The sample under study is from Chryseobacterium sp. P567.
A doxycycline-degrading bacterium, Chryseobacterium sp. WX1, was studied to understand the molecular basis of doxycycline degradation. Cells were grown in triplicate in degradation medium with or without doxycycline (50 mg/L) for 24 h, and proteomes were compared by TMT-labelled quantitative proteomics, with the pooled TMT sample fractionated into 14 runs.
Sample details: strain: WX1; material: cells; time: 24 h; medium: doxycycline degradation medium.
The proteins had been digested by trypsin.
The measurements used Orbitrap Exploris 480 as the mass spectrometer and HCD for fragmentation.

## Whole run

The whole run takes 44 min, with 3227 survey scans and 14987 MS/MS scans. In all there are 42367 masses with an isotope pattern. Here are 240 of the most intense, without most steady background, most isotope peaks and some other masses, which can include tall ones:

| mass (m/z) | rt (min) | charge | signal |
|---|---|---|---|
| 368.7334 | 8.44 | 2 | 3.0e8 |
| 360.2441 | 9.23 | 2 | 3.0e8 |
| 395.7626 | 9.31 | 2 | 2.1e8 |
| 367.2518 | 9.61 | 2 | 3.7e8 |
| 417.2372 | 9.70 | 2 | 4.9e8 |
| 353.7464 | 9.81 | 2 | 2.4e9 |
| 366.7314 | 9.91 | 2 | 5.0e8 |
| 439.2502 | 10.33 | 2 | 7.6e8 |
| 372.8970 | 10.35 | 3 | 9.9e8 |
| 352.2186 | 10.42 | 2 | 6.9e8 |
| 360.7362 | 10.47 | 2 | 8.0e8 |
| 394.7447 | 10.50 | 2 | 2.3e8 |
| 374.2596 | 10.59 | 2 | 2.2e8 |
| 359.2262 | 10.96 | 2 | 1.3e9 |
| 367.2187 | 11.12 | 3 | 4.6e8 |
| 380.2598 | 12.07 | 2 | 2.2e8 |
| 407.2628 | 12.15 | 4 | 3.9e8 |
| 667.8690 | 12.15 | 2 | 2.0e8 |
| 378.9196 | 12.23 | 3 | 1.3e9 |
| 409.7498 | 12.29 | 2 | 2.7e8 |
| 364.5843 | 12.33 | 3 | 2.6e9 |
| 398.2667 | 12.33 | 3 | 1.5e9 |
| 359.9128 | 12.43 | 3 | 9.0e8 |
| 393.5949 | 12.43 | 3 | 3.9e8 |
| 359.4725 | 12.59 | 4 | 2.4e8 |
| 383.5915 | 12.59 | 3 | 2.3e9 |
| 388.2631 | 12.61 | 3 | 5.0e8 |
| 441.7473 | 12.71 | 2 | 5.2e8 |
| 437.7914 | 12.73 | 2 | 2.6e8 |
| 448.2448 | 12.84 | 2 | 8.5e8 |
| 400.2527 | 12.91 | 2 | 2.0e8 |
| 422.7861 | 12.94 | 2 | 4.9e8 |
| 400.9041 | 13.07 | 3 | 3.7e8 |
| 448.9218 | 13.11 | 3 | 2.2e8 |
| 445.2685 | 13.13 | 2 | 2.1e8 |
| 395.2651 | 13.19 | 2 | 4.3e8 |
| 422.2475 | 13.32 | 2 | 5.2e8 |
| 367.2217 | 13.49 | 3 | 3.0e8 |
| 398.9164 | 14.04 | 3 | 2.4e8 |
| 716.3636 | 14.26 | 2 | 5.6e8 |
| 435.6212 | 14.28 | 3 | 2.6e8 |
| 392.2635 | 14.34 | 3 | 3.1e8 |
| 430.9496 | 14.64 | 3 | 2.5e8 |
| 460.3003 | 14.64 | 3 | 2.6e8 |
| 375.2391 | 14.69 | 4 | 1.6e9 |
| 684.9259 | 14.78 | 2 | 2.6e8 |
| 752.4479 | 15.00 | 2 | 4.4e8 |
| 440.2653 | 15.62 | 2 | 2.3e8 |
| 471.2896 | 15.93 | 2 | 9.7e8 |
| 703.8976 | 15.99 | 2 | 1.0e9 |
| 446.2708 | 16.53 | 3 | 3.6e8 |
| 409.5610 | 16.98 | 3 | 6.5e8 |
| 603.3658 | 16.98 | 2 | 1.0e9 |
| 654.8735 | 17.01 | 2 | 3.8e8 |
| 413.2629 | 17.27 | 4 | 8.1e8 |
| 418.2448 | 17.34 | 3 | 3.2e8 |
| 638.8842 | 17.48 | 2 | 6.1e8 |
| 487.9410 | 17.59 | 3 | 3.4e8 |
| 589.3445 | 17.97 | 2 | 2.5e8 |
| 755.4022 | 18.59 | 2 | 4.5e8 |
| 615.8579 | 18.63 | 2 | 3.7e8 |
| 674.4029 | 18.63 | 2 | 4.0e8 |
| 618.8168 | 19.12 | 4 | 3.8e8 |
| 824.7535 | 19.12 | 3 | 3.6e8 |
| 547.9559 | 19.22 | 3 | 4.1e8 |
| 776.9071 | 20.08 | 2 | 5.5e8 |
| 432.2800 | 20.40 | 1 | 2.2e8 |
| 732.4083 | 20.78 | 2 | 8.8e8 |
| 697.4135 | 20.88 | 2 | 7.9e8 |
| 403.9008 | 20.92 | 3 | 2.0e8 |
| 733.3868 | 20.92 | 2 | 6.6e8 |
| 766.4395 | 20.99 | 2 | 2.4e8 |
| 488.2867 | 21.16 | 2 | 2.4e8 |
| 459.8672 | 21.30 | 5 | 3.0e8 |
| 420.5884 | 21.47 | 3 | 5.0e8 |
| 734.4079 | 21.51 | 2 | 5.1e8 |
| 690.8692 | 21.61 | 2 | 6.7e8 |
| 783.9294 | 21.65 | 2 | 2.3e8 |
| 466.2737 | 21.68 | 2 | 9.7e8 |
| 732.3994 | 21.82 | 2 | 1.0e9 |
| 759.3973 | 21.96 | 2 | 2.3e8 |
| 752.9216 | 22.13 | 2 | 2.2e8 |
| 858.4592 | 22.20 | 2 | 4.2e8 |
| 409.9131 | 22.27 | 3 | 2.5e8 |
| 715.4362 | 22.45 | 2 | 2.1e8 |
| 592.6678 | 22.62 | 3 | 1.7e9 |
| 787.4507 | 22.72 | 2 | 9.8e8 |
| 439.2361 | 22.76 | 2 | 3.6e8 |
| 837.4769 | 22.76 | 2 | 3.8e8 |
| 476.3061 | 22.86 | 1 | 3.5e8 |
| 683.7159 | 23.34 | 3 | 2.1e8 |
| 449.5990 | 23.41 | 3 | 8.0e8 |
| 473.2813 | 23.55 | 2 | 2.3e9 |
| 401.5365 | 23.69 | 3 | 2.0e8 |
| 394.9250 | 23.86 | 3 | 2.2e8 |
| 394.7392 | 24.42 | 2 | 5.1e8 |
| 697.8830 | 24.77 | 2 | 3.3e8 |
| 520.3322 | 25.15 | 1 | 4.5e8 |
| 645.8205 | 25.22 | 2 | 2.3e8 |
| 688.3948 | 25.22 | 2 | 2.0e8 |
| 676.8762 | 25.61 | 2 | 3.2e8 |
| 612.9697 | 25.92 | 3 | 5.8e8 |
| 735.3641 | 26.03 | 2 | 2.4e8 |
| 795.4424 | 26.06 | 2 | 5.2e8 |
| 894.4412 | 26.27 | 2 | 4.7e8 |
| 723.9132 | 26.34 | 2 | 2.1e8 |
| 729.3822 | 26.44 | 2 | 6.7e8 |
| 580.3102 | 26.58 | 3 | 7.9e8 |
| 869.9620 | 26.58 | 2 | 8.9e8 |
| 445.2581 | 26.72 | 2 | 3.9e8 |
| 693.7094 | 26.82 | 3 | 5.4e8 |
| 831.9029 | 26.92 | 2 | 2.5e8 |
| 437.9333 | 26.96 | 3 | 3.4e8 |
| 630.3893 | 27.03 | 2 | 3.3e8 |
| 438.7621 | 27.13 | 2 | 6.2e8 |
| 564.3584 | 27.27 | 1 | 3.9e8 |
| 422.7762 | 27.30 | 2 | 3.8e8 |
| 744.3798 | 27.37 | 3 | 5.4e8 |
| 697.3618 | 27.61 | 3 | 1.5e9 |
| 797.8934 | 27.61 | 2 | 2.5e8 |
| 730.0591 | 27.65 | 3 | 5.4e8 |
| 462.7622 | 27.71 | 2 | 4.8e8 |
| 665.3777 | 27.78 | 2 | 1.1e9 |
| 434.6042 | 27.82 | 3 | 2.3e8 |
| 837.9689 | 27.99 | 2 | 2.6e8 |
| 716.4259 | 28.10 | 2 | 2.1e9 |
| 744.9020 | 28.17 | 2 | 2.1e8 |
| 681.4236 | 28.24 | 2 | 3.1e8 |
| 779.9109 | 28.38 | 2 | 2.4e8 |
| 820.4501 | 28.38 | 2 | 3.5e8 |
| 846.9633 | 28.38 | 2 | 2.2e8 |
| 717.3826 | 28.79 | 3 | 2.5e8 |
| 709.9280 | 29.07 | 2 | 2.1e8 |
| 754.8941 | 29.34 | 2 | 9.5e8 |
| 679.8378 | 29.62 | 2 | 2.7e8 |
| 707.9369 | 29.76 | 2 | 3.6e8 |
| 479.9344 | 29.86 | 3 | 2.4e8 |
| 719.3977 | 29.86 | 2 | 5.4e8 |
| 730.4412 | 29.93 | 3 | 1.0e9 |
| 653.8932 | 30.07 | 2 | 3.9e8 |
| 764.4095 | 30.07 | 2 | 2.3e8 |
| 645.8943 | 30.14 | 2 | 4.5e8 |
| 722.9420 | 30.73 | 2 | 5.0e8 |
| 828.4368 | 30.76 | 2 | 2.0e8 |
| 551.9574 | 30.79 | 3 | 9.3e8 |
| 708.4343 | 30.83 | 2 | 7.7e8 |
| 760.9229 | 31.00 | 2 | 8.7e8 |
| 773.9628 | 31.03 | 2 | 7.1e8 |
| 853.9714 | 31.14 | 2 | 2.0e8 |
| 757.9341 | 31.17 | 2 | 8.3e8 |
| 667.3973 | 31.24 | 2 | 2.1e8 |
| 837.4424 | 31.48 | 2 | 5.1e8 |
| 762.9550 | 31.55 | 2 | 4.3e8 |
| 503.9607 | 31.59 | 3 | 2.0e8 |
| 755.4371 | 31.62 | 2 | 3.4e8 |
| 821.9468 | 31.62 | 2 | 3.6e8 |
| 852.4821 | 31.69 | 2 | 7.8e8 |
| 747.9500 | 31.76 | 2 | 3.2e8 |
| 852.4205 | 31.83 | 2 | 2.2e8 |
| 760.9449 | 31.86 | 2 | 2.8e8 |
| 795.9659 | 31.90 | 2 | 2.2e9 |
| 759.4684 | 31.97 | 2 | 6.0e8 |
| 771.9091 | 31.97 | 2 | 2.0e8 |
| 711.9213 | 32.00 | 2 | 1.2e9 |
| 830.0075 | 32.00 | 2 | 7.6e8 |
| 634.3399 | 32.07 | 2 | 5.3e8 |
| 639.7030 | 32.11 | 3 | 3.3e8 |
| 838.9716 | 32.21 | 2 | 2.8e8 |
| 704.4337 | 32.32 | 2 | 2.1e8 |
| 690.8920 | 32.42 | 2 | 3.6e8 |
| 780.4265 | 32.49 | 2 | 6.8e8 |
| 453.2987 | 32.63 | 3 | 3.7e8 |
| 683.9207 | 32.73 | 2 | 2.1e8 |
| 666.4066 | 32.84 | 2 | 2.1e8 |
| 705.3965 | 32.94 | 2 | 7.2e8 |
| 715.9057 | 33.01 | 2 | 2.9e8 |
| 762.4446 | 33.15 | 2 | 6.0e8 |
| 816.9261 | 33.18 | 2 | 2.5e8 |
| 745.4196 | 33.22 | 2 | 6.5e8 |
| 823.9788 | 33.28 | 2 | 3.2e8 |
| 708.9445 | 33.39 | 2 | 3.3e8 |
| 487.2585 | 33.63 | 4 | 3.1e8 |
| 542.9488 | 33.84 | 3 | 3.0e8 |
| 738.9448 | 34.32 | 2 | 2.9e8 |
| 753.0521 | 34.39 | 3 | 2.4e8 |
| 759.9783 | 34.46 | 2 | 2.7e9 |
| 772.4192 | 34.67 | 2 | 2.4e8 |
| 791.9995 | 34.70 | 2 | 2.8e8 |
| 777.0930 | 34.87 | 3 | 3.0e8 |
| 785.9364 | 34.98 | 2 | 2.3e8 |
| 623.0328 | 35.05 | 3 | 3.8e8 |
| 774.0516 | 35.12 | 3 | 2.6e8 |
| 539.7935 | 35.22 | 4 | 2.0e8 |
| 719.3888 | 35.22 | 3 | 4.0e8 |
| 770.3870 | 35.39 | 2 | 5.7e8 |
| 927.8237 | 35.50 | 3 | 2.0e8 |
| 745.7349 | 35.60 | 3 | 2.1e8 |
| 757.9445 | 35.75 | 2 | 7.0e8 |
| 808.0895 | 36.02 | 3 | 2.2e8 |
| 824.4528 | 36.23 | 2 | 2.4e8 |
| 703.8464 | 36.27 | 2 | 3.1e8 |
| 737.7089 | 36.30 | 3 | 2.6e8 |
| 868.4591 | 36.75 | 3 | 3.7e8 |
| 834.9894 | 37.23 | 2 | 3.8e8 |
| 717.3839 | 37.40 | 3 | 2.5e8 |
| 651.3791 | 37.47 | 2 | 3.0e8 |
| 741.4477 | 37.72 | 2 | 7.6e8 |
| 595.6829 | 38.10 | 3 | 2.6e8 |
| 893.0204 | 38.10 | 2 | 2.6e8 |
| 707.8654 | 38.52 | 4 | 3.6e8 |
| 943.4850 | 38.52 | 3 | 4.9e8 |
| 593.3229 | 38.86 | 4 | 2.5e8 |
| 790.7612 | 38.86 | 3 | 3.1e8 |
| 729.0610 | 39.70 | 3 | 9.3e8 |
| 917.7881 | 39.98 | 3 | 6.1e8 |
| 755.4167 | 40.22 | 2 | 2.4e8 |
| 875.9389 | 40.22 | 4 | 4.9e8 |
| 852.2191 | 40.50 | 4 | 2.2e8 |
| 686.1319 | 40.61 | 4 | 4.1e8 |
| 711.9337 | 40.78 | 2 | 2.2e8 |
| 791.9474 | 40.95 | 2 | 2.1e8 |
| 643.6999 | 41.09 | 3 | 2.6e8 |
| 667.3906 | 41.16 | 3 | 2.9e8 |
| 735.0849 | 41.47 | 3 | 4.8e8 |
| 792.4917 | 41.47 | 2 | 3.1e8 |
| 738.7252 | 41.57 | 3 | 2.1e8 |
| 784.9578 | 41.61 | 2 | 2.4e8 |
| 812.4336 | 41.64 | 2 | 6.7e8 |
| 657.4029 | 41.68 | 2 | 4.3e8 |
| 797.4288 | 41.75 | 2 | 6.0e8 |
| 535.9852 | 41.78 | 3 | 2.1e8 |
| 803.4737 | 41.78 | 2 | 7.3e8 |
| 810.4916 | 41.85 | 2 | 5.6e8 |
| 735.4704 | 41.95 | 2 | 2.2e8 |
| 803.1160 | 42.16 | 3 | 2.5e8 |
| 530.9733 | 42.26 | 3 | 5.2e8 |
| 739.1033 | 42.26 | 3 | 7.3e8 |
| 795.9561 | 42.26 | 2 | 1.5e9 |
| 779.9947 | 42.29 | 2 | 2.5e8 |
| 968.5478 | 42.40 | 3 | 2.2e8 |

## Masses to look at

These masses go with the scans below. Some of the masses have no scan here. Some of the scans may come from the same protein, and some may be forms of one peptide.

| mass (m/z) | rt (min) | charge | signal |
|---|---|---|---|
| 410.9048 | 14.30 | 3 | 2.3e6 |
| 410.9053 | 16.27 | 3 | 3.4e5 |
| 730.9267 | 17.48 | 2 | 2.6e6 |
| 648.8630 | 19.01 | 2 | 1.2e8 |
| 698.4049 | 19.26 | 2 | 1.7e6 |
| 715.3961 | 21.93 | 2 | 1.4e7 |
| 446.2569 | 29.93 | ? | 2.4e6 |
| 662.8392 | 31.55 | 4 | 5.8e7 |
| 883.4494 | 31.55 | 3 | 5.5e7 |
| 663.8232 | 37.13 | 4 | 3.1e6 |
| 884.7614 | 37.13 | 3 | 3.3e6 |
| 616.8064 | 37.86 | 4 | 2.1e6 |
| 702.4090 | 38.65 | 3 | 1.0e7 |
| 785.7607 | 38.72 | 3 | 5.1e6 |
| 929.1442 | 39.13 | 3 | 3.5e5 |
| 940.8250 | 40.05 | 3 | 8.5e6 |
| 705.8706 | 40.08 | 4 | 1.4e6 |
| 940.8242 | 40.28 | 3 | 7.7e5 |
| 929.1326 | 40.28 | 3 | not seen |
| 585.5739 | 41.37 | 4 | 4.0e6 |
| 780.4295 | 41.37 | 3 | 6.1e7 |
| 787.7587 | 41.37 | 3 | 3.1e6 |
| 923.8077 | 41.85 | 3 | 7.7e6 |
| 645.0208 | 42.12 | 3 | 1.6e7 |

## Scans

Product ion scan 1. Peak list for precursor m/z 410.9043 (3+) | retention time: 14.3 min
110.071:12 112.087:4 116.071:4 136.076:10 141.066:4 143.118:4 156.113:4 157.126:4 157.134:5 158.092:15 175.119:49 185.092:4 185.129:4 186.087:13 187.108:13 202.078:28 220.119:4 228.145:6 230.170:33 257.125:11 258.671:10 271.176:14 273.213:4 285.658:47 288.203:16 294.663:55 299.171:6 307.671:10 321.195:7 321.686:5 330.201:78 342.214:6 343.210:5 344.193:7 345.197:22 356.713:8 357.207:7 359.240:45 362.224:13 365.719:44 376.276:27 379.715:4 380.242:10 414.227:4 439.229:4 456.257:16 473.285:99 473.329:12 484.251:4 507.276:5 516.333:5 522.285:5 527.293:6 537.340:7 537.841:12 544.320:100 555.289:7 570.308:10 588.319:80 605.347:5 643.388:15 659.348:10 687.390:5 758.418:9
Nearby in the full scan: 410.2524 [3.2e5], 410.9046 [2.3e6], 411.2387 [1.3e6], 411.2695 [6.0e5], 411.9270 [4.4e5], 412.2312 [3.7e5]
Proposed sequence: DK[TMT6plex]DVANAIR 99%
Fragment assignments:
m/z 112.087: imm(R-NH3)
m/z 157.134: int AI-CO
m/z 158.092: y1-NH3
m/z 175.119: y1
m/z 185.129: int AI
m/z 186.087: int AN
m/z 228.145: b2-H2O++
m/z 230.170: whole tag
m/z 257.125: int ANA
m/z 271.176: y2-NH3
m/z 285.658: b3-H2O++
m/z 288.203: y2
m/z 294.663: b3++
m/z 299.171: int NAI
m/z 342.214: y3-NH3
m/z 344.193: b4++
m/z 359.240: y3
m/z 379.715: b5++
m/z 527.293: y5-NH3
m/z 544.320: y5
m/z 570.308: b3-H2O
m/z 588.319: b3
m/z 643.388: y6
m/z 687.390: b4
m/z 758.418: b5

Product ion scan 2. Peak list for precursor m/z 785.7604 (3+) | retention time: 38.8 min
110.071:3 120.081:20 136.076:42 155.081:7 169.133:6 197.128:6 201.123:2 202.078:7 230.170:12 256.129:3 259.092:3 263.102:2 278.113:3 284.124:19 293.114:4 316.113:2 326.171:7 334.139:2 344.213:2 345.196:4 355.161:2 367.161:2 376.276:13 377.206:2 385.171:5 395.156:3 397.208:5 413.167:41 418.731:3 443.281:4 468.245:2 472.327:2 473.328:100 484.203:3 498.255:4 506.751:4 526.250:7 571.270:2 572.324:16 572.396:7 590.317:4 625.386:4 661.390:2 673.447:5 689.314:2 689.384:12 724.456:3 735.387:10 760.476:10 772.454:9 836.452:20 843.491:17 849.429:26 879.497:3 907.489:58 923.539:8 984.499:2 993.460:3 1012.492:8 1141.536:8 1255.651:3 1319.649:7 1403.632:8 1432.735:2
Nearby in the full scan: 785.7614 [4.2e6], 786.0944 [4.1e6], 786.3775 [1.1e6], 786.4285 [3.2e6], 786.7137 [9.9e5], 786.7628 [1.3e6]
Proposed sequence: [TMT6plex]-M[Oxidation]VNVFAPGEEIYSTVPK[TMT6plex] 99%
Fragment assignments:
m/z 120.081: imm(F)
m/z 136.076: imm(Y)
m/z 155.081: int PG
m/z 169.133: int VP-CO
m/z 197.128: int VP
m/z 201.123: int TV
m/z 230.170: whole tag
m/z 259.092: int EE
m/z 284.124: int PGE
m/z 316.113: int GEE
m/z 355.161: int APGE
m/z 376.276: y1
m/z 377.206: b1
m/z 413.167: int PGEE
m/z 473.328: y2
m/z 526.250: int PGEEI
m/z 572.396: y3
m/z 590.317: b3
m/z 625.386: b4-CH4SO
m/z 661.390: a4
m/z 673.447: y4
m/z 689.314: int PGEEIY
m/z 689.384: b4
m/z 760.476: y5
m/z 772.454: b5-CH4SO
m/z 836.452: b5
m/z 843.491: b6-CH4SO
m/z 879.497: a6
m/z 907.489: b6
m/z 923.539: y6
m/z 1255.651: b10-CH4SO
m/z 1319.649: b10
m/z 1432.735: b11

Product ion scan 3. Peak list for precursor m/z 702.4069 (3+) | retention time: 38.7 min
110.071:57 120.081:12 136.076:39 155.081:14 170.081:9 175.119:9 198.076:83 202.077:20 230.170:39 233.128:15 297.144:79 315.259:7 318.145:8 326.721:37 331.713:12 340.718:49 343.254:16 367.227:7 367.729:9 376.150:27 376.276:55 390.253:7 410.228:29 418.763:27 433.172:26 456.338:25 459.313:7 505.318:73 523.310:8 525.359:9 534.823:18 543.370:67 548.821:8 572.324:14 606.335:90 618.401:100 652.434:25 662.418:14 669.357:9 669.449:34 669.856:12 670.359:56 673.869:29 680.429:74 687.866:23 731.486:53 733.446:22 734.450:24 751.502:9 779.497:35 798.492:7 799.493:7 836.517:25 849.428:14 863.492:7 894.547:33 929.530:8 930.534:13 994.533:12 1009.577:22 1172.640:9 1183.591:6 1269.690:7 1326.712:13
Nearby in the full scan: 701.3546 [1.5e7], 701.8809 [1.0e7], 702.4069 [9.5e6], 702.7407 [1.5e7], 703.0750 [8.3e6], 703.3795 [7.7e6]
Proposed sequence: [TMT6plex]-LISHVGPYDYLLEK[TMT6plex] 99%
Fragment assignments:
m/z 110.071: imm(H)
m/z 136.076: imm(Y)
m/z 155.081: int GP
m/z 230.170: whole tag
m/z 315.259: a1
m/z 318.145: int GPY
m/z 331.713: b4-H2O++
m/z 340.718: b4++
m/z 343.254: b1
m/z 376.150: int PYD
m/z 376.276: y1
m/z 390.253: b5++
m/z 418.763: b6++
m/z 433.172: int GPYD
m/z 456.338: b2
m/z 505.318: y2
m/z 525.359: b3-H2O
m/z 543.370: b3
m/z 548.821: b8++
m/z 606.335: b9++
m/z 618.401: y3
m/z 652.434: a4
m/z 662.418: b4-H2O
m/z 680.429: b4
m/z 687.866: b10++
m/z 731.486: y4
m/z 751.502: a5
m/z 779.497: b5
m/z 836.517: b6
m/z 894.547: y5
m/z 1009.577: y6
m/z 1172.640: y7
m/z 1269.690: y8
m/z 1326.712: y9

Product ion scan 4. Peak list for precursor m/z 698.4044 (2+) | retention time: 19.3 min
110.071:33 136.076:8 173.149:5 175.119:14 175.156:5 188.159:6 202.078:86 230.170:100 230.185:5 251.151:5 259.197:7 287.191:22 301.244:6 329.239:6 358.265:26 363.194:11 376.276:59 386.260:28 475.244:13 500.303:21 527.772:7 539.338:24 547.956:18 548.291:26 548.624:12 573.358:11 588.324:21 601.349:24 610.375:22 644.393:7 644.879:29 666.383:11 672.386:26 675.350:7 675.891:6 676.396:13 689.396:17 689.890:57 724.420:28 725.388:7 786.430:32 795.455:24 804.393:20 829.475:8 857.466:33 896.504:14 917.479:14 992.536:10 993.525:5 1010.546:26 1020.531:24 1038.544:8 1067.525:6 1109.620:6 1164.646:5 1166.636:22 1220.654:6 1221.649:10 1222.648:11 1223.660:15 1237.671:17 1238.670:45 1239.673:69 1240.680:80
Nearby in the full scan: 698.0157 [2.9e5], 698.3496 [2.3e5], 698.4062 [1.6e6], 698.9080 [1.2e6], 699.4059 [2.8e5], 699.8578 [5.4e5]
Proposed sequence: [TMT6plex]-GVNTANAYK[TMT6plex] 99%
Fragment assignments:
m/z 136.076: imm(Y)
m/z 230.170: whole tag
m/z 259.197: a1
m/z 287.191: b1
m/z 358.265: a2
m/z 376.276: y1
m/z 386.260: b2
m/z 500.303: b3
m/z 539.338: y2
m/z 573.358: a4
m/z 601.349: b4
m/z 610.375: y3
m/z 644.393: a5
m/z 672.386: b5
m/z 689.396: precursor-H2O++
m/z 689.890: precursor-NH3++
m/z 724.420: y4
m/z 786.430: b6
m/z 795.455: y5
m/z 829.475: a7
m/z 857.466: b7
m/z 896.504: y6
m/z 992.536: y7-H2O
m/z 993.525: y7-NH3
m/z 1010.546: y7
m/z 1020.531: b8
m/z 1109.620: y8

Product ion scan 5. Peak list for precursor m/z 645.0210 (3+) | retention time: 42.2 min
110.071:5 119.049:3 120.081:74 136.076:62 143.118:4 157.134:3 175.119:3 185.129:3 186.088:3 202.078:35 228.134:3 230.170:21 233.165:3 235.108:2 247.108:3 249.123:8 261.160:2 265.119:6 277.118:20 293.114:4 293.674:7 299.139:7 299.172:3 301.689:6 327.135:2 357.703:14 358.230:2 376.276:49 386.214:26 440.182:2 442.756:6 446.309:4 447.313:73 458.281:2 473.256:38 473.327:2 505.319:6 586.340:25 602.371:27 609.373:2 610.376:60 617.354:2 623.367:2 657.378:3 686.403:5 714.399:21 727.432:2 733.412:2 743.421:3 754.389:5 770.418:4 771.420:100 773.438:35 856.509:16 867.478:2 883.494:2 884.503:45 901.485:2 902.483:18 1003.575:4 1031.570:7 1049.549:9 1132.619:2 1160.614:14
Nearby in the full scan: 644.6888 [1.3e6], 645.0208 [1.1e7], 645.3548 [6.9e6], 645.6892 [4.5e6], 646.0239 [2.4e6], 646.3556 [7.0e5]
Proposed sequence: [TMT6plex]-GADLQGLFEYYAK[TMT6plex] 99%
Fragment assignments:
m/z 120.081: imm(F)
m/z 136.076: imm(Y)
m/z 186.088: int QG
m/z 230.170: whole tag
m/z 233.165: int LF-CO
m/z 235.108: int YA
m/z 249.123: int FE-CO
m/z 261.160: int LF
m/z 265.119: int EY-CO
m/z 277.118: int FE
m/z 293.114: int EY
m/z 299.139: int YY-CO
m/z 299.172: int LQG
m/z 327.135: int YY
m/z 358.230: b2
m/z 376.276: y1
m/z 440.182: int FEY
m/z 447.313: y2
m/z 473.256: b3
m/z 586.340: b4
m/z 610.376: y3
m/z 686.403: a5
m/z 714.399: b5
m/z 743.421: a6
m/z 754.389: b6-NH3
m/z 771.420: b6
m/z 773.438: y4
m/z 856.509: a7
m/z 867.478: b7-NH3
m/z 884.503: b7
m/z 902.483: y5
m/z 1003.575: a8
m/z 1031.570: b8
m/z 1049.549: y6
m/z 1132.619: a9
m/z 1160.614: b9

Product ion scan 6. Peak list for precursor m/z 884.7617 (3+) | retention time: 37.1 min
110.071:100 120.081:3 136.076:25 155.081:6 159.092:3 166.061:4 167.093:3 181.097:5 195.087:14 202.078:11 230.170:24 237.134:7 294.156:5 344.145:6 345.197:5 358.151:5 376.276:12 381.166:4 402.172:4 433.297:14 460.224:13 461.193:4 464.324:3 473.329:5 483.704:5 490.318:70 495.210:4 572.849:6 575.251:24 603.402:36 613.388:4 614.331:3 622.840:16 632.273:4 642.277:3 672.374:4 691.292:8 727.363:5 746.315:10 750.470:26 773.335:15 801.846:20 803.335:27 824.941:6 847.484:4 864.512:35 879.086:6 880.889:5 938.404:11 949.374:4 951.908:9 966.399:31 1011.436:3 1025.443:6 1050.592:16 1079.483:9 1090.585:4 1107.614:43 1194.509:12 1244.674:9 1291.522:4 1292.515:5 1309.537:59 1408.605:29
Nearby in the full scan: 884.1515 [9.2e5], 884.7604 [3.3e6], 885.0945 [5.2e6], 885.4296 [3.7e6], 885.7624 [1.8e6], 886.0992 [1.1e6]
Proposed sequence: [TMT6plex]-DDDGNGYIDDVHGWNFIGGK[TMT6plex] 99%
Fragment assignments:
m/z 110.071: imm(H)
m/z 120.081: imm(F)
m/z 136.076: imm(Y)
m/z 159.092: imm(W)
m/z 167.093: int HG-CO
m/z 195.087: int HG
m/z 230.170: whole tag
m/z 237.134: int VH
m/z 294.156: int VHG
m/z 344.145: int IDD
m/z 345.197: b1
m/z 358.151: int GWN
m/z 376.276: y1
m/z 381.166: int HGW
m/z 433.297: y2
m/z 460.224: b2
m/z 490.318: y3
m/z 495.210: int HGWN
m/z 575.251: b3
m/z 603.402: y4
m/z 614.331: y9-NH3++
m/z 622.840: y9++
m/z 632.273: b4
m/z 672.374: y10++
m/z 746.315: b5
m/z 750.470: y5
m/z 773.335: b12++
m/z 801.846: b13++
m/z 803.335: b6
m/z 847.484: y6-NH3
m/z 864.512: y6
m/z 879.086: precursor-NH3+++
m/z 938.404: a7
m/z 949.374: b7-NH3
m/z 951.908: b15++
m/z 966.399: b7
m/z 1025.443: b16++
m/z 1050.592: y7
m/z 1079.483: b8
m/z 1090.585: y8-NH3
m/z 1107.614: y8
m/z 1194.509: b9
m/z 1244.674: y9
m/z 1291.522: b10-H2O
m/z 1292.515: b10-NH3
m/z 1309.537: b10
m/z 1408.605: b11

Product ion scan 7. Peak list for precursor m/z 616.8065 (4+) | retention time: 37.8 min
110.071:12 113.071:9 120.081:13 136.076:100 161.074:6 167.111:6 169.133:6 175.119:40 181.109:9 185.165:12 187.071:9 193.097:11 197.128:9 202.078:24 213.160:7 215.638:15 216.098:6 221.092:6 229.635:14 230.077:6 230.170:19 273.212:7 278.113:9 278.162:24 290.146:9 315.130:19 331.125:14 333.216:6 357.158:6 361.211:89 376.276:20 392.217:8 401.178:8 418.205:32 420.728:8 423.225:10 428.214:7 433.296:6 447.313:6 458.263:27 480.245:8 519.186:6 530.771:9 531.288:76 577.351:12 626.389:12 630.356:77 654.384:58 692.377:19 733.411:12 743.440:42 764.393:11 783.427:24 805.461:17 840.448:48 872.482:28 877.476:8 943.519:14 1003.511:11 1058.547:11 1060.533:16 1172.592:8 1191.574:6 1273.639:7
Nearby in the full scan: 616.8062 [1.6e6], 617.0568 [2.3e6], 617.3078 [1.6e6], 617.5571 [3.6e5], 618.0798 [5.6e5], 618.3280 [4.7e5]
Proposed sequence: [TMT6plex]-MPPVEGYGMTNDAEIVLQDR 99%
Fragment assignments:
m/z 136.076: imm(Y)
m/z 169.133: int PV-CO
m/z 175.119: y1
m/z 185.165: int IV-CO
m/z 187.071: int EG
m/z 193.097: int GY-CO
m/z 197.128: int PV
m/z 213.160: int IV
m/z 216.098: int TN
m/z 221.092: int GY
m/z 230.077: int ND
m/z 230.170: whole tag
m/z 278.113: int GYG
m/z 290.146: y2
m/z 331.125: int TND
m/z 333.216: a1
m/z 361.211: b1
m/z 401.178: y3-NH3
m/z 418.205: y3
m/z 423.225: int PPVE
m/z 458.263: b2
m/z 480.245: int PPVEG
m/z 531.288: y4
m/z 626.389: a4
m/z 630.356: y5
m/z 654.384: b4
m/z 743.440: y6
m/z 783.427: b5
m/z 840.448: b6
m/z 872.482: y7
m/z 943.519: y8
m/z 1003.511: b7
m/z 1058.547: y9
m/z 1060.533: b8
m/z 1172.592: y10
m/z 1191.574: b9
m/z 1273.639: y11

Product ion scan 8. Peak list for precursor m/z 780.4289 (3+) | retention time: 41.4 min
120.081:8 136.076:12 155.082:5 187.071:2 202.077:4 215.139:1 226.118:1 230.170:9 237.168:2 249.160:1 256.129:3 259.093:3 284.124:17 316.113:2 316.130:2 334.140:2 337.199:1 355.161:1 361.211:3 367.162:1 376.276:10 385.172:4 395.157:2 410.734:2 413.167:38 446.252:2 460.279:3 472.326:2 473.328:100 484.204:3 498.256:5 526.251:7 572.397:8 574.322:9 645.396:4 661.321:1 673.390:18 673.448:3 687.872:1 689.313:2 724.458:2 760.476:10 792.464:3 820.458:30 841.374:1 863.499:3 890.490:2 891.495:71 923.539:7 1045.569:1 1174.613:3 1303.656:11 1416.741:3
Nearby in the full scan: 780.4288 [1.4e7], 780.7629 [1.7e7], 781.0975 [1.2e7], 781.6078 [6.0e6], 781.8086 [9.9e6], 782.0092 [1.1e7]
Against scan 2, this peptide measures about 15.99 Da lighter. The peaks in common include that scan's y1, y2, y3, y4, y5 and y6. Shifted by that mass: scan 2's b1 to 361.211, b3 to 574.322, b4 to 673.390, b5 to 820.458, b6 to 891.495.
Proposed sequence: [TMT6plex]-MVNVFAPGEEIYSTVPK[TMT6plex] 99%
Fragment assignments:
m/z 120.081: imm(F)
m/z 136.076: imm(Y)
m/z 155.082: int PG
m/z 187.071: int GE
m/z 226.118: int APG
m/z 230.170: whole tag
m/z 237.168: y2++
m/z 259.093: int EE
m/z 284.124: int PGE
m/z 316.113: int GEE
m/z 355.161: int APGE
m/z 361.211: b1
m/z 376.276: y1
m/z 413.167: int PGEE
m/z 460.279: b2
m/z 473.328: y2
m/z 526.251: int PGEEI
m/z 572.397: y3
m/z 574.322: b3
m/z 645.396: a4
m/z 673.390: b4
m/z 673.448: y4
m/z 689.313: int PGEEIY
m/z 760.476: y5
m/z 792.464: a5
m/z 820.458: b5
m/z 863.499: a6
m/z 891.495: b6
m/z 923.539: y6
m/z 1045.569: b8
m/z 1174.613: b9
m/z 1303.656: b10
m/z 1416.741: b11

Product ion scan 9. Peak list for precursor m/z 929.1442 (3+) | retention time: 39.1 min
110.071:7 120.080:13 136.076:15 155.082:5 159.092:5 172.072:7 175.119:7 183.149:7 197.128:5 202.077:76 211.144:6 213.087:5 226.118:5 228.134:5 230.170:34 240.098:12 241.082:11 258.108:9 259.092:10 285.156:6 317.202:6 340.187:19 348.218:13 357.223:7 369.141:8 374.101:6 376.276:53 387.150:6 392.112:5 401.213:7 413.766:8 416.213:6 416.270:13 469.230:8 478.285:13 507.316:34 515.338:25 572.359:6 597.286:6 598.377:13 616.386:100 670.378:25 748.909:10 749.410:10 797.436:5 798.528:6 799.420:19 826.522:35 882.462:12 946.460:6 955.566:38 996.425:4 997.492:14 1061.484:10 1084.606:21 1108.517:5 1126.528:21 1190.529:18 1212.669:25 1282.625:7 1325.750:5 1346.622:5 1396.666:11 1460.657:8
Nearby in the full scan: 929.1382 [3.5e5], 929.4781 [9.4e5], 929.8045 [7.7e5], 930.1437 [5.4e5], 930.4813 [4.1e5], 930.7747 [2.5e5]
Proposed sequence: [TMT6plex]-SVVTPLEEQINGVEDM[Oxidation]EYMK[TMT6plex] 90%
Fragment assignments:
m/z 136.076: imm(Y)
m/z 172.072: int NG
m/z 183.149: int PL-CO
m/z 211.144: int PL
m/z 228.134: int IN
m/z 230.170: whole tag
m/z 240.098: int EQ-H2O
m/z 241.082: int EE-H2O
m/z 258.108: int EQ
m/z 259.092: int EE
m/z 285.156: int ING
m/z 317.202: b1
m/z 340.187: int PLE
m/z 369.141: int EEQ-H2O
m/z 374.101: int EDM[Oxidation]-H2O
m/z 376.276: y1
m/z 387.150: int EEQ
m/z 392.112: int EDM[Oxidation]
m/z 416.270: b2
m/z 469.230: int PLEE
m/z 507.316: y2
m/z 515.338: b3
m/z 597.286: int PLEEQ
m/z 598.377: b4-H2O
m/z 616.386: b4
m/z 670.378: y3
m/z 798.528: a6
m/z 799.420: y4
m/z 826.522: b6
m/z 882.462: y5-CH4SO
m/z 946.460: y5
m/z 955.566: b7
m/z 1061.484: y6
m/z 1084.606: b8
m/z 1126.528: y7-CH4SO
m/z 1190.529: y7
m/z 1212.669: b9
m/z 1282.625: y9-CH4SO
m/z 1325.750: b10
m/z 1346.622: y9
m/z 1396.666: y10-CH4SO
m/z 1460.657: y10

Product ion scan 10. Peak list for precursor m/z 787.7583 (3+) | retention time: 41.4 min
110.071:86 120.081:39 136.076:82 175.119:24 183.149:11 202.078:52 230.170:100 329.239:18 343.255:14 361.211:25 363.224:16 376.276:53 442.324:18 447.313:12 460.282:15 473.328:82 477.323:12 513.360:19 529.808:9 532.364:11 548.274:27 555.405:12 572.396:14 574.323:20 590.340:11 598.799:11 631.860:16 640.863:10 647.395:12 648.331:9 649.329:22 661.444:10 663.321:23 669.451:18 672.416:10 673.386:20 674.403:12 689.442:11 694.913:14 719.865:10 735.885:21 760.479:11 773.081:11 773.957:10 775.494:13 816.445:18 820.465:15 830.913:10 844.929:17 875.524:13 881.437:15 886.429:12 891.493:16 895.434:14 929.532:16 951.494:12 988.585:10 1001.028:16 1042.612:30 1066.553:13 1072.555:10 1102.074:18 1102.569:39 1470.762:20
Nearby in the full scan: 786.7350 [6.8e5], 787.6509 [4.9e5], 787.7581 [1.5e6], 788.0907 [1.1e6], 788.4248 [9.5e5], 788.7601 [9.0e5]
Compared with scan 8, the neutral mass is about 21.99 Da heavier. Shared peaks include scan 8's b3, b4, b5, b6, y1, y2, y3 and y5.
Proposed sequence: [TMT6plex]-MVNVFAPGEEIYSTVPK[TMT6plex] and a sodium ion in place of a proton (+21.982 Da), position not fixed by the fragments 90%
Fragment assignments:
m/z 120.081: imm(F)
m/z 136.076: imm(Y)
m/z 230.170: whole tag
m/z 361.211: b1
m/z 376.276: y1
m/z 460.282: b2
m/z 473.328: y2
m/z 572.396: y3
m/z 574.323: b3
m/z 673.386: b4
m/z 735.885: y11++
m/z 760.479: y5
m/z 820.465: b5
m/z 891.493: b6
m/z 951.494: y15++
m/z 1001.028: y16++
m/z 1470.762: y11

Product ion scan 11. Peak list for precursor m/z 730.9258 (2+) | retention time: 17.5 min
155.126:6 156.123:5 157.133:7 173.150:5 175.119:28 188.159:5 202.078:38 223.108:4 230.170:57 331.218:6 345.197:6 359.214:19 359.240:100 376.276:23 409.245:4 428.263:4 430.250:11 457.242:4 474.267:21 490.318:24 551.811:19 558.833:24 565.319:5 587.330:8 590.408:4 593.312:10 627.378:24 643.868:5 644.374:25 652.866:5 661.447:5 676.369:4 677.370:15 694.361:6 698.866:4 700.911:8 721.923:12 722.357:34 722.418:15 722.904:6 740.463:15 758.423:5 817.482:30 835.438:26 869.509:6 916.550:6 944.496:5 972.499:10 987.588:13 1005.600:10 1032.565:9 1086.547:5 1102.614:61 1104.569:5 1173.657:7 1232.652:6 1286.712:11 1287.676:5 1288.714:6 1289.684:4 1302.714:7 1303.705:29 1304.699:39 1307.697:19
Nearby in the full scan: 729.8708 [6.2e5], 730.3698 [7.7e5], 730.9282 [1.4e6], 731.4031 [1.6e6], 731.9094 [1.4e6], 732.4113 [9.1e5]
Proposed sequence: [TMT6plex]-DK[TMT6plex]DVAN[Deamidated]AIR 99%
Fragment assignments:
m/z 175.119: y1
m/z 230.170: whole tag
m/z 345.197: b1
m/z 359.240: y3
m/z 457.242: y4-NH3
m/z 474.267: y4
m/z 551.811: b6++
m/z 558.833: y8++
m/z 587.330: b7++
m/z 643.868: b8++
m/z 644.374: y6
m/z 721.923: precursor-H2O++
m/z 722.418: precursor-NH3++
m/z 817.482: b3
m/z 916.550: b4
m/z 987.588: b5
m/z 1102.614: b6
m/z 1173.657: b7

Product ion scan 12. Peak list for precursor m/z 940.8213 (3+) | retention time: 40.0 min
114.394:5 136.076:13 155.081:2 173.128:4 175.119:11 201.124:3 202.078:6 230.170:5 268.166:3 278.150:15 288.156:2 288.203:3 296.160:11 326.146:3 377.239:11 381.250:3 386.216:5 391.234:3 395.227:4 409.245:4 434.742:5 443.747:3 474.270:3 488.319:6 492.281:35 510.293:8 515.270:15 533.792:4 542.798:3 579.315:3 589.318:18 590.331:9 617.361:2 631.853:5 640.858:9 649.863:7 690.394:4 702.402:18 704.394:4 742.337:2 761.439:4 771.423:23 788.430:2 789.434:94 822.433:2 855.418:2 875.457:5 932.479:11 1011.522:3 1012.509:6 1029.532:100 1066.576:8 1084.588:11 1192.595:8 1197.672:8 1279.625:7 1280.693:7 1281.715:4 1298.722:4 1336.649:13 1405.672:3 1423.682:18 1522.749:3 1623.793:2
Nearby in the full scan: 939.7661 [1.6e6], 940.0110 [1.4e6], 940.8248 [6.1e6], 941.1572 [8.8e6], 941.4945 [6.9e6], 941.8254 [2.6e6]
Proposed sequence: [TMT6plex]-FPDISPPTITVSGSYPGGNSETVIR 99%
Fragment assignments:
m/z 136.076: imm(Y)
m/z 155.081: int PG
m/z 173.128: int IS-CO
m/z 175.119: y1
m/z 201.124: int IS
m/z 230.170: whole tag
m/z 278.150: int PPT-H2O
m/z 288.156: int TVS
m/z 288.203: y2
m/z 296.160: int PPT
m/z 326.146: int PGGN
m/z 377.239: b1
m/z 395.227: int ISPP
m/z 409.245: int PPTI
m/z 488.319: y4
m/z 510.293: int PPTIT
m/z 515.270: y10++
m/z 589.318: b3
m/z 617.361: y5
m/z 702.402: b4
m/z 704.394: y6
m/z 761.439: a5
m/z 771.423: b5-H2O
m/z 789.434: b5
m/z 875.457: y8
m/z 932.479: y9
m/z 1011.522: y10-H2O
m/z 1012.509: y10-NH3
m/z 1029.532: y10
m/z 1066.576: b8-H2O
m/z 1084.588: b8
m/z 1192.595: y11
m/z 1197.672: b9
m/z 1279.625: y12
m/z 1298.722: b10
m/z 1336.649: y13
m/z 1405.672: y14-H2O
m/z 1423.682: y14
m/z 1522.749: y15
m/z 1623.793: y16

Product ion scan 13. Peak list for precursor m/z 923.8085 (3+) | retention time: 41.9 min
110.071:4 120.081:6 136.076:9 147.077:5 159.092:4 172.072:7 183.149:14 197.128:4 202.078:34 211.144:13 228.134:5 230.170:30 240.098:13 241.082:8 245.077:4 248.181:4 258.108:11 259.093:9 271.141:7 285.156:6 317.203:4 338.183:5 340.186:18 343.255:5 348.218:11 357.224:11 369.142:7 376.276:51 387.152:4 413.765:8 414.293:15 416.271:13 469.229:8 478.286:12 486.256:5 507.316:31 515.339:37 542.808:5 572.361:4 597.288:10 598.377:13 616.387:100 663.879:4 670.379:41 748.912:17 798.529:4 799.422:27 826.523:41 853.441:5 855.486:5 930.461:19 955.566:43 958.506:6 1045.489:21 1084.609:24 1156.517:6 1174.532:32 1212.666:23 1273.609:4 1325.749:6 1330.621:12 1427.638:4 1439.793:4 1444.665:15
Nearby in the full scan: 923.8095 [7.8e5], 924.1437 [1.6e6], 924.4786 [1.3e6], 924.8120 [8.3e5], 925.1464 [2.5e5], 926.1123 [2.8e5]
Compared with scan 9, this peptide measures about 16.01 Da lighter. The peaks in common include that scan's b7, b8, b9, b10, y1, y2, y3 and y4. Moved by the same mass: scan 9's y5 to 930.461, y6 to 1045.489, y7 to 1174.532, y9 to 1330.621, y10 to 1444.665.
Proposed sequence: [TMT6plex]-SVVTPLEEQINGVEDMEYMK[TMT6plex] 99%
Fragment assignments:
m/z 136.076: imm(Y)
m/z 172.072: int NG
m/z 183.149: int PL-CO
m/z 211.144: int PL
m/z 228.134: int IN
m/z 230.170: whole tag
m/z 240.098: int EQ-H2O
m/z 241.082: int EE-H2O
m/z 245.077: int ED
m/z 258.108: int EQ
m/z 259.093: int EE
m/z 271.141: int NGV
m/z 285.156: int ING
m/z 317.203: b1
m/z 340.186: int PLE
m/z 369.142: int EEQ-H2O
m/z 376.276: y1
m/z 387.152: int EEQ
m/z 416.271: b2
m/z 469.229: int PLEE
m/z 507.316: y2
m/z 515.339: b3
m/z 597.288: int PLEEQ
m/z 598.377: b4-H2O
m/z 616.387: b4
m/z 670.379: y3
m/z 798.529: a6
m/z 799.422: y4
m/z 826.523: b6
m/z 930.461: y5
m/z 955.566: b7
m/z 1045.489: y6
m/z 1084.609: b8
m/z 1156.517: y7-H2O
m/z 1174.532: y7
m/z 1212.666: b9
m/z 1273.609: y8
m/z 1325.749: b10
m/z 1330.621: y9
m/z 1427.638: y10-NH3
m/z 1439.793: b11
m/z 1444.665: y10

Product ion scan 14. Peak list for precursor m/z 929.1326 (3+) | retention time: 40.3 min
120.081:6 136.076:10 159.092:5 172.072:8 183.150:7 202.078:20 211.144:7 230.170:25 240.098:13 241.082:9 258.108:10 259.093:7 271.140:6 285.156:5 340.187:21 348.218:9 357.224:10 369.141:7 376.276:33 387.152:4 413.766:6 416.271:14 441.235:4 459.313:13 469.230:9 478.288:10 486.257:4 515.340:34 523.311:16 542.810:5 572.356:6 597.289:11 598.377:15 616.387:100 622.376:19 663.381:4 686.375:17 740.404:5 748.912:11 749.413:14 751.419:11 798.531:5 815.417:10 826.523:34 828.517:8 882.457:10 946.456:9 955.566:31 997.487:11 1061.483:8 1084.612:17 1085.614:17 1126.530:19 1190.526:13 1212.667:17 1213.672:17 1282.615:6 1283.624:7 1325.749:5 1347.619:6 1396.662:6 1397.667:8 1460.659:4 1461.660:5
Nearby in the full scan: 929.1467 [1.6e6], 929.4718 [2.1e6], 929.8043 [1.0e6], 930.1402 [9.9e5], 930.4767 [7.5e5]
The same precursor as scan 9. A modification may sit on another residue here, which would move the fragments between the two sites. Recurring here: that scan's b8, b9, b10, y1, y5, y6, y7 and y10.
Proposed sequence: [TMT6plex]-SVVTPLEEQINGVEDMEYM[Oxidation]K[TMT6plex] 90%
Fragment assignments:
m/z 136.076: imm(Y)
m/z 172.072: int NG
m/z 183.150: int PL-CO
m/z 211.144: int PL
m/z 230.170: whole tag
m/z 240.098: int EQ-H2O
m/z 241.082: int EE-H2O
m/z 258.108: int EQ
m/z 259.093: int EE
m/z 271.140: int NGV
m/z 285.156: int ING
m/z 340.187: int PLE
m/z 369.141: int EEQ-H2O
m/z 376.276: y1
m/z 387.152: int EEQ
m/z 416.271: b2
m/z 441.235: int TPLE
m/z 459.313: y2-CH4SO
m/z 469.230: int PLEE
m/z 515.340: b3
m/z 523.311: y2
m/z 597.289: int PLEEQ
m/z 598.377: b4-H2O
m/z 616.387: b4
m/z 622.376: y3-CH4SO
m/z 686.375: y3
m/z 751.419: y4-CH4SO
m/z 798.531: a6
m/z 815.417: y4
m/z 826.523: b6
m/z 882.457: y5-CH4SO
m/z 946.456: y5
m/z 955.566: b7
m/z 997.487: y6-CH4SO
m/z 1061.483: y6
m/z 1084.612: b8
m/z 1085.614: b8 13C
m/z 1126.530: y7-CH4SO
m/z 1190.526: y7
m/z 1212.667: b9
m/z 1213.672: b9 13C
m/z 1282.615: y9-CH4SO
m/z 1283.624: y9-CH4SO 13C
m/z 1325.749: b10
m/z 1396.662: y10-CH4SO
m/z 1397.667: y10-CH4SO 13C
m/z 1460.659: y10
m/z 1461.660: y10 13C

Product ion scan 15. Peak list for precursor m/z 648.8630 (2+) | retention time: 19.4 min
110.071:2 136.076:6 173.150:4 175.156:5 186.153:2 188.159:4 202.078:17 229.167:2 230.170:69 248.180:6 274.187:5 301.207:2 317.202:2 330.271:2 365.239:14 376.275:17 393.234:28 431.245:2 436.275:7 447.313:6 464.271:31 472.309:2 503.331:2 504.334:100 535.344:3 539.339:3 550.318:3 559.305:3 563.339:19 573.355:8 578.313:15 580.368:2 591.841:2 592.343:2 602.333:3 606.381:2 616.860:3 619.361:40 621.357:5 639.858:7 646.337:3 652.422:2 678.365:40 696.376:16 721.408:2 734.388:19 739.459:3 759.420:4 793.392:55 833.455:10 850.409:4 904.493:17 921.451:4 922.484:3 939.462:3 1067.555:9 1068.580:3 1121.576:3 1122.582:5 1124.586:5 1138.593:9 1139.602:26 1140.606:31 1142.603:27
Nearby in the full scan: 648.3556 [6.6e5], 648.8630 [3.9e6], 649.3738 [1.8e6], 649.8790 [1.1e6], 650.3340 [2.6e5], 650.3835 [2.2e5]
Proposed sequence: [TMT6plex]-YAVDN[Deamidated]GAK[TMT6plex] 99%
Fragment assignments:
m/z 136.076: imm(Y)
m/z 230.170: whole tag
m/z 365.239: a1
m/z 376.275: y1
m/z 393.234: b1
m/z 436.275: a2
m/z 447.313: y2
m/z 464.271: b2
m/z 504.334: y3
m/z 535.344: a3
m/z 563.339: b3
m/z 602.333: y4-NH3
m/z 619.361: y4
m/z 639.858: precursor-H2O++
m/z 678.365: b4
m/z 734.388: y5
m/z 793.392: b5
m/z 833.455: y6
m/z 850.409: b6
m/z 904.493: y7
m/z 921.451: b7

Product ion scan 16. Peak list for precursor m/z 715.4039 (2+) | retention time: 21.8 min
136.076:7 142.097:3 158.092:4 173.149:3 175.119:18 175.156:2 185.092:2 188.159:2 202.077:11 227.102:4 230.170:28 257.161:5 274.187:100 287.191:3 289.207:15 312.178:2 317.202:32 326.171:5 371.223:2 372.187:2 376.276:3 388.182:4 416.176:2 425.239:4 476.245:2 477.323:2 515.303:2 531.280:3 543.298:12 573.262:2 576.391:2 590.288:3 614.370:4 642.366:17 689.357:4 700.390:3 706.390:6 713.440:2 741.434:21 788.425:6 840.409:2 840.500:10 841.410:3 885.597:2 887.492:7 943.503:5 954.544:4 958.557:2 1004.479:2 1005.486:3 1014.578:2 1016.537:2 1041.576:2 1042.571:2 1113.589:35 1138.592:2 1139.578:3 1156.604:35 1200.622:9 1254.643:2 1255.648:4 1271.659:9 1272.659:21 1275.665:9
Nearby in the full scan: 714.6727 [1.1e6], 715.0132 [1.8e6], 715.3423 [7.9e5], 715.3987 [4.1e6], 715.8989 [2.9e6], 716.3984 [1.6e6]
Proposed sequence: [TMT6plex]-SPEVVVNSDVR 90%
Fragment assignments:
m/z 158.092: y1-NH3
m/z 175.119: y1
m/z 227.102: int PE
m/z 230.170: whole tag
m/z 257.161: y2-NH3
m/z 274.187: y2
m/z 289.207: a1
m/z 317.202: b1
m/z 326.171: int PEV
m/z 372.187: y3-NH3
m/z 416.176: int VNSD
m/z 425.239: int PEVV
m/z 476.245: y4
m/z 515.303: a3
m/z 543.298: b3
m/z 573.262: y5-NH3
m/z 590.288: y5
m/z 614.370: a4
m/z 642.366: b4
m/z 689.357: y6
m/z 706.390: precursor-H2O++
m/z 713.440: a5
m/z 741.434: b5
m/z 788.425: y7
m/z 840.500: b6
m/z 887.492: y8
m/z 954.544: b7
m/z 1016.537: y9
m/z 1041.576: b8
m/z 1113.589: y10
m/z 1138.592: b9-H2O
m/z 1139.578: b9-NH3
m/z 1156.604: b9

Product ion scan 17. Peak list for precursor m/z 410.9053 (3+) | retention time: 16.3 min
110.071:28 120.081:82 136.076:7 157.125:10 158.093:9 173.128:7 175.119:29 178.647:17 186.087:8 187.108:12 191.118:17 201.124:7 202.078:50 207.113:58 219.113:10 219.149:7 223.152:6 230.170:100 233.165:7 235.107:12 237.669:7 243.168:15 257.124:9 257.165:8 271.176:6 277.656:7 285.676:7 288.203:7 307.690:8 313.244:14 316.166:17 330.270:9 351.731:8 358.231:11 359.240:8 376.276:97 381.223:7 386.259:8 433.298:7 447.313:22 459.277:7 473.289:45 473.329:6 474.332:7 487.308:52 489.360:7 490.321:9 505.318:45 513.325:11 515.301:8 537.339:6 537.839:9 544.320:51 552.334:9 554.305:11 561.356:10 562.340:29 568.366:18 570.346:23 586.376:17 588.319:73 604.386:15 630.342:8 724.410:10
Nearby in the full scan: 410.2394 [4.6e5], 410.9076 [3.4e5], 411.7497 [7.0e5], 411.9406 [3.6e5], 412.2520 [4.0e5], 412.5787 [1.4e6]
The same precursor as scan 1, but 2 min later. Recurring here: scan 1's b3, y1, y2, y3 and y5.
Proposed sequence: DK[TMT6plex]DVANAIR 99%
Fragment assignments:
m/z 158.093: y1-NH3
m/z 175.119: y1
m/z 230.170: whole tag
m/z 271.176: y2-NH3
m/z 288.203: y2
m/z 359.240: y3
m/z 473.289: b2
m/z 544.320: y5
m/z 588.319: b3

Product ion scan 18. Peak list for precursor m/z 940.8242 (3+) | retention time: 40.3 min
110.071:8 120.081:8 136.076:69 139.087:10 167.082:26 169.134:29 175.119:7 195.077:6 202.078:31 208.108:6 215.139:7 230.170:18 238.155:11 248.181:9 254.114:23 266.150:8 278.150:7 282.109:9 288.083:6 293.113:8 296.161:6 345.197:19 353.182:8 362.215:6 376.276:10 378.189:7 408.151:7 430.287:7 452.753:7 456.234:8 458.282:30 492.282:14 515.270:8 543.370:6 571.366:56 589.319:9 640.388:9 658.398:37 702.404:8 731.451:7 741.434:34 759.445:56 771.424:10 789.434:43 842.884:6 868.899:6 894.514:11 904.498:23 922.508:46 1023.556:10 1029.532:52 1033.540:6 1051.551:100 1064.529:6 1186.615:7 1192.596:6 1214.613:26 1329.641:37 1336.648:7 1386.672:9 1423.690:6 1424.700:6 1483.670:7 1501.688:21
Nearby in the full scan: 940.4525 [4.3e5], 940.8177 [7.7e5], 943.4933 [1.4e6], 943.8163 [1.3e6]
The same precursor as scan 12 and at about the same time. The peaks in common include scan 12's b4, b5, y1, y10, y10++, y11, y13 and y14.
Proposed sequence: [TMT6plex]-FPDISPPTITVSGSYPGGNSETVIR 90%
Fragment assignments:
m/z 120.081: imm(F)
m/z 136.076: imm(Y)
m/z 175.119: y1
m/z 230.170: whole tag
m/z 278.150: int PPT-H2O
m/z 296.161: int PPT
m/z 515.270: y10++
m/z 589.319: b3
m/z 702.404: b4
m/z 771.424: b5-H2O
m/z 789.434: b5
m/z 1029.532: y10
m/z 1192.596: y11
m/z 1336.648: y13
m/z 1423.690: y14
m/z 1424.700: y14 13C

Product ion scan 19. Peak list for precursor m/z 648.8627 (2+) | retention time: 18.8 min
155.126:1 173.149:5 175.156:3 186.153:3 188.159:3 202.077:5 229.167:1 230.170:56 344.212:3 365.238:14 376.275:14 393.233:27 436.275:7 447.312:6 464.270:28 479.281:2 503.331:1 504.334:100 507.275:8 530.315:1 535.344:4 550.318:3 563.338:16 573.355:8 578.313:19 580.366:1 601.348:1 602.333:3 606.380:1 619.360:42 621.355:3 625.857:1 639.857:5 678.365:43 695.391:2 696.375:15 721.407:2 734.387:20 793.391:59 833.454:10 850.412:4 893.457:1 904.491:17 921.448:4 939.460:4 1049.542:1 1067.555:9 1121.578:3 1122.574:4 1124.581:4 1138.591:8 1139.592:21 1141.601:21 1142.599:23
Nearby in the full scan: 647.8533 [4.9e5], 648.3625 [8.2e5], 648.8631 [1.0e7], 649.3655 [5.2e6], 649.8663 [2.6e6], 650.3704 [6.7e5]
Same precursor as scan 15. Recurring here: that scan's b7, y1, y2, y3, y4, y5, y6 and y7.
Proposed sequence: [TMT6plex]-YAVDN[Deamidated]GAK[TMT6plex] 99%
Fragment assignments:
m/z 230.170: whole tag
m/z 365.238: a1
m/z 376.275: y1
m/z 393.233: b1
m/z 436.275: a2
m/z 447.312: y2
m/z 464.270: b2
m/z 504.334: y3
m/z 535.344: a3
m/z 563.338: b3
m/z 601.348: y4-H2O
m/z 602.333: y4-NH3
m/z 619.360: y4
m/z 639.857: precursor-H2O++
m/z 678.365: b4
m/z 734.387: y5
m/z 793.391: b5
m/z 833.454: y6
m/z 850.412: b6
m/z 893.457: a7
m/z 904.491: y7
m/z 921.448: b7

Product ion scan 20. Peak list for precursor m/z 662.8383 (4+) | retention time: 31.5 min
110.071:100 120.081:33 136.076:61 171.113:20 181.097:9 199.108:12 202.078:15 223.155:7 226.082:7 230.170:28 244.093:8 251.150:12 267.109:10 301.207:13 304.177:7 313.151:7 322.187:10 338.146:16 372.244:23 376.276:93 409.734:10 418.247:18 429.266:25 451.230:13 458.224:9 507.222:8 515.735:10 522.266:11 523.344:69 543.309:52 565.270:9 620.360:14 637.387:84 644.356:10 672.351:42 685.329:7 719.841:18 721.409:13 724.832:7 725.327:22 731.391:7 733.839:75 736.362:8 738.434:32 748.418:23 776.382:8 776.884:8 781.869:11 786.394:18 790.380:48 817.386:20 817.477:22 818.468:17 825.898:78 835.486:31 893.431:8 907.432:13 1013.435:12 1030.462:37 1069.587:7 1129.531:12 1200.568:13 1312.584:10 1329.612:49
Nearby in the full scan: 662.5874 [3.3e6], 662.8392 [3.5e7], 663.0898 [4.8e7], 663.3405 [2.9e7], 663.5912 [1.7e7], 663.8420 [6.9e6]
Proposed sequence: [TMT6plex]-AAGNENEDVAEHLAYPTNFK[TMT6plex] 99%
Fragment assignments:
m/z 110.071: imm(H)
m/z 120.081: imm(F)
m/z 136.076: imm(Y)
m/z 171.113: int VA
m/z 181.097: int PT-H2O
m/z 199.108: int PT
m/z 223.155: int HL-CO
m/z 226.082: int NE-H2O
m/z 230.170: whole tag
m/z 244.093: int NE
m/z 251.150: int HL
m/z 267.109: int EH
m/z 301.207: b1
m/z 313.151: int PTN
m/z 322.187: int HLA
m/z 338.146: int AEH
m/z 372.244: b2
m/z 376.276: y1
m/z 409.734: y5-NH3++
m/z 418.247: y5++
m/z 429.266: b3
m/z 451.230: int AEHL
m/z 523.344: y2
m/z 543.309: b4
m/z 620.360: y3-NH3
m/z 637.387: y3
m/z 644.356: a5
m/z 672.351: b5
m/z 721.409: y4-NH3
m/z 724.832: b12-H2O++
m/z 725.327: b12-NH3++
m/z 733.839: b12++
m/z 738.434: y4
m/z 781.869: b13-NH3++
m/z 786.394: b6
m/z 790.380: b13++
m/z 817.386: b14-NH3++
m/z 817.477: y5-H2O
m/z 818.468: y5-NH3
m/z 825.898: b14++
m/z 835.486: y5
m/z 907.432: b15++
m/z 1013.435: b8-NH3
m/z 1030.462: b8
m/z 1069.587: y7
m/z 1129.531: b9
m/z 1200.568: b10
m/z 1312.584: b11-NH3
m/z 1329.612: b11

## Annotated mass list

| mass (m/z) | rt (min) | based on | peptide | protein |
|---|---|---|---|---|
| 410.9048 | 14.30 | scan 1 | DK[TMT6plex]DVANAIR | Peptidase S8 (A0A411DQV9) |
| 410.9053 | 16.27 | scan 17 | DK[TMT6plex]DVANAIR | Peptidase S8 (A0A411DQV9) |
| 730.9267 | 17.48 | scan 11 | [TMT6plex]-DK[TMT6plex]DVAN[Deamidated]AIR | Peptidase S8 (A0A411DQV9) |
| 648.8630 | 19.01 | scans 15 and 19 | [TMT6plex]-YAVDN[Deamidated]GAK[TMT6plex] | Peptidase S8 (A0A411DQV9) |
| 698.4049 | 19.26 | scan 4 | [TMT6plex]-GVNTANAYK[TMT6plex] | Peptidase S8 (A0A411DQV9) |
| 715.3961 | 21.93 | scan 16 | [TMT6plex]-SPEVVVNSDVR | Bifunctional NAD pyrophosphatase/5'-nucleotidase (A0A411DPU3) |
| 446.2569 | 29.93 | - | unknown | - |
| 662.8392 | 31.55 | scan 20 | [TMT6plex]-AAGNENEDVAEHLAYPTNFK[TMT6plex] | Peptidase S8 (A0A411DQV9) |
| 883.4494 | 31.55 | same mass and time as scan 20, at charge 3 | [TMT6plex]-AAGNENEDVAEHLAYPTNFK[TMT6plex] | Peptidase S8 (A0A411DQV9) |
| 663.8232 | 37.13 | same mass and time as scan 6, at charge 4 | [TMT6plex]-DDDGNGYIDDVHGWNFIGGK[TMT6plex] | Peptidase S8 (A0A411DQV9) |
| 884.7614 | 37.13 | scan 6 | [TMT6plex]-DDDGNGYIDDVHGWNFIGGK[TMT6plex] | Peptidase S8 (A0A411DQV9) |
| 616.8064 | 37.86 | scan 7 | [TMT6plex]-MPPVEGYGMTNDAEIVLQDR | Efflux RND transporter permease subunit (A0A411DRR7) |
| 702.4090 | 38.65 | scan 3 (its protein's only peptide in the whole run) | [TMT6plex]-LISHVGPYDYLLEK[TMT6plex] | DUF4407 domain-containing protein (A0AAD0YTF0) (rests on one peptide) |
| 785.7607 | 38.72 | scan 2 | [TMT6plex]-M[Oxidation]VNVFAPGEEIYSTVPK[TMT6plex] | Peptidase S8 (A0A411DQV9) |
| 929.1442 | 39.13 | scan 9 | [TMT6plex]-SVVTPLEEQINGVEDM[Oxidation]EYMK[TMT6plex] | Efflux RND transporter permease subunit (A0A411DRR7) |
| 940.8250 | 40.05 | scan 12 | [TMT6plex]-FPDISPPTITVSGSYPGGNSETVIR | Efflux RND transporter permease subunit (A0A411DRR7) |
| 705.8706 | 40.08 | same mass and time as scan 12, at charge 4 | [TMT6plex]-FPDISPPTITVSGSYPGGNSETVIR | Efflux RND transporter permease subunit (A0A411DRR7) |
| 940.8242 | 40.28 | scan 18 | [TMT6plex]-FPDISPPTITVSGSYPGGNSETVIR | Efflux RND transporter permease subunit (A0A411DRR7) |
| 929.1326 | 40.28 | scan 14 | [TMT6plex]-SVVTPLEEQINGVEDMEYM[Oxidation]K[TMT6plex] | Efflux RND transporter permease subunit (A0A411DRR7) |
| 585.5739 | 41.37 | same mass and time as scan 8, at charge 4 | [TMT6plex]-MVNVFAPGEEIYSTVPK[TMT6plex] | Peptidase S8 (A0A411DQV9) |
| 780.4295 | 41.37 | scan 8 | [TMT6plex]-MVNVFAPGEEIYSTVPK[TMT6plex] | Peptidase S8 (A0A411DQV9) |
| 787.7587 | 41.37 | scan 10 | [TMT6plex]-MVNVFAPGEEIYSTVPK[TMT6plex] with a sodium ion in place of a proton (+21.982 Da); the site is not settled | Peptidase S8 (A0A411DQV9) |
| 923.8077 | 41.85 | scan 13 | [TMT6plex]-SVVTPLEEQINGVEDMEYMK[TMT6plex] | Efflux RND transporter permease subunit (A0A411DRR7) |
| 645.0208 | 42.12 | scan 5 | [TMT6plex]-GADLQGLFEYYAK[TMT6plex] | Bifunctional NAD pyrophosphatase/5'-nucleotidase (A0A411DPU3) |

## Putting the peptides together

- Scans 1, 2, 4, 6, 8, 10, 11, 15, 17, 19 and 20: 6 peptides of Peptidase S8 (EU348_16830, A0A411DQV9, Chryseobacterium indologenes). These scans cover residues 50-58, 103-122, 344-360, 394-413 and 449-465 of its 560 residues.
- Scans 5 and 16: 2 peptides of Bifunctional NAD pyrophosphatase/5'-nucleotidase (EU348_14820, A0A411DPU3, Chryseobacterium indologenes). These scans cover residues 147-159 and 235-245 of its 251 residues.
- Scans 7, 9, 12, 13, 14 and 18: 3 peptides of Efflux RND transporter permease subunit (EU348_18560, A0A411DRR7, Chryseobacterium indologenes). These scans cover residues 35-79 and 668-687 of its 1052 residues.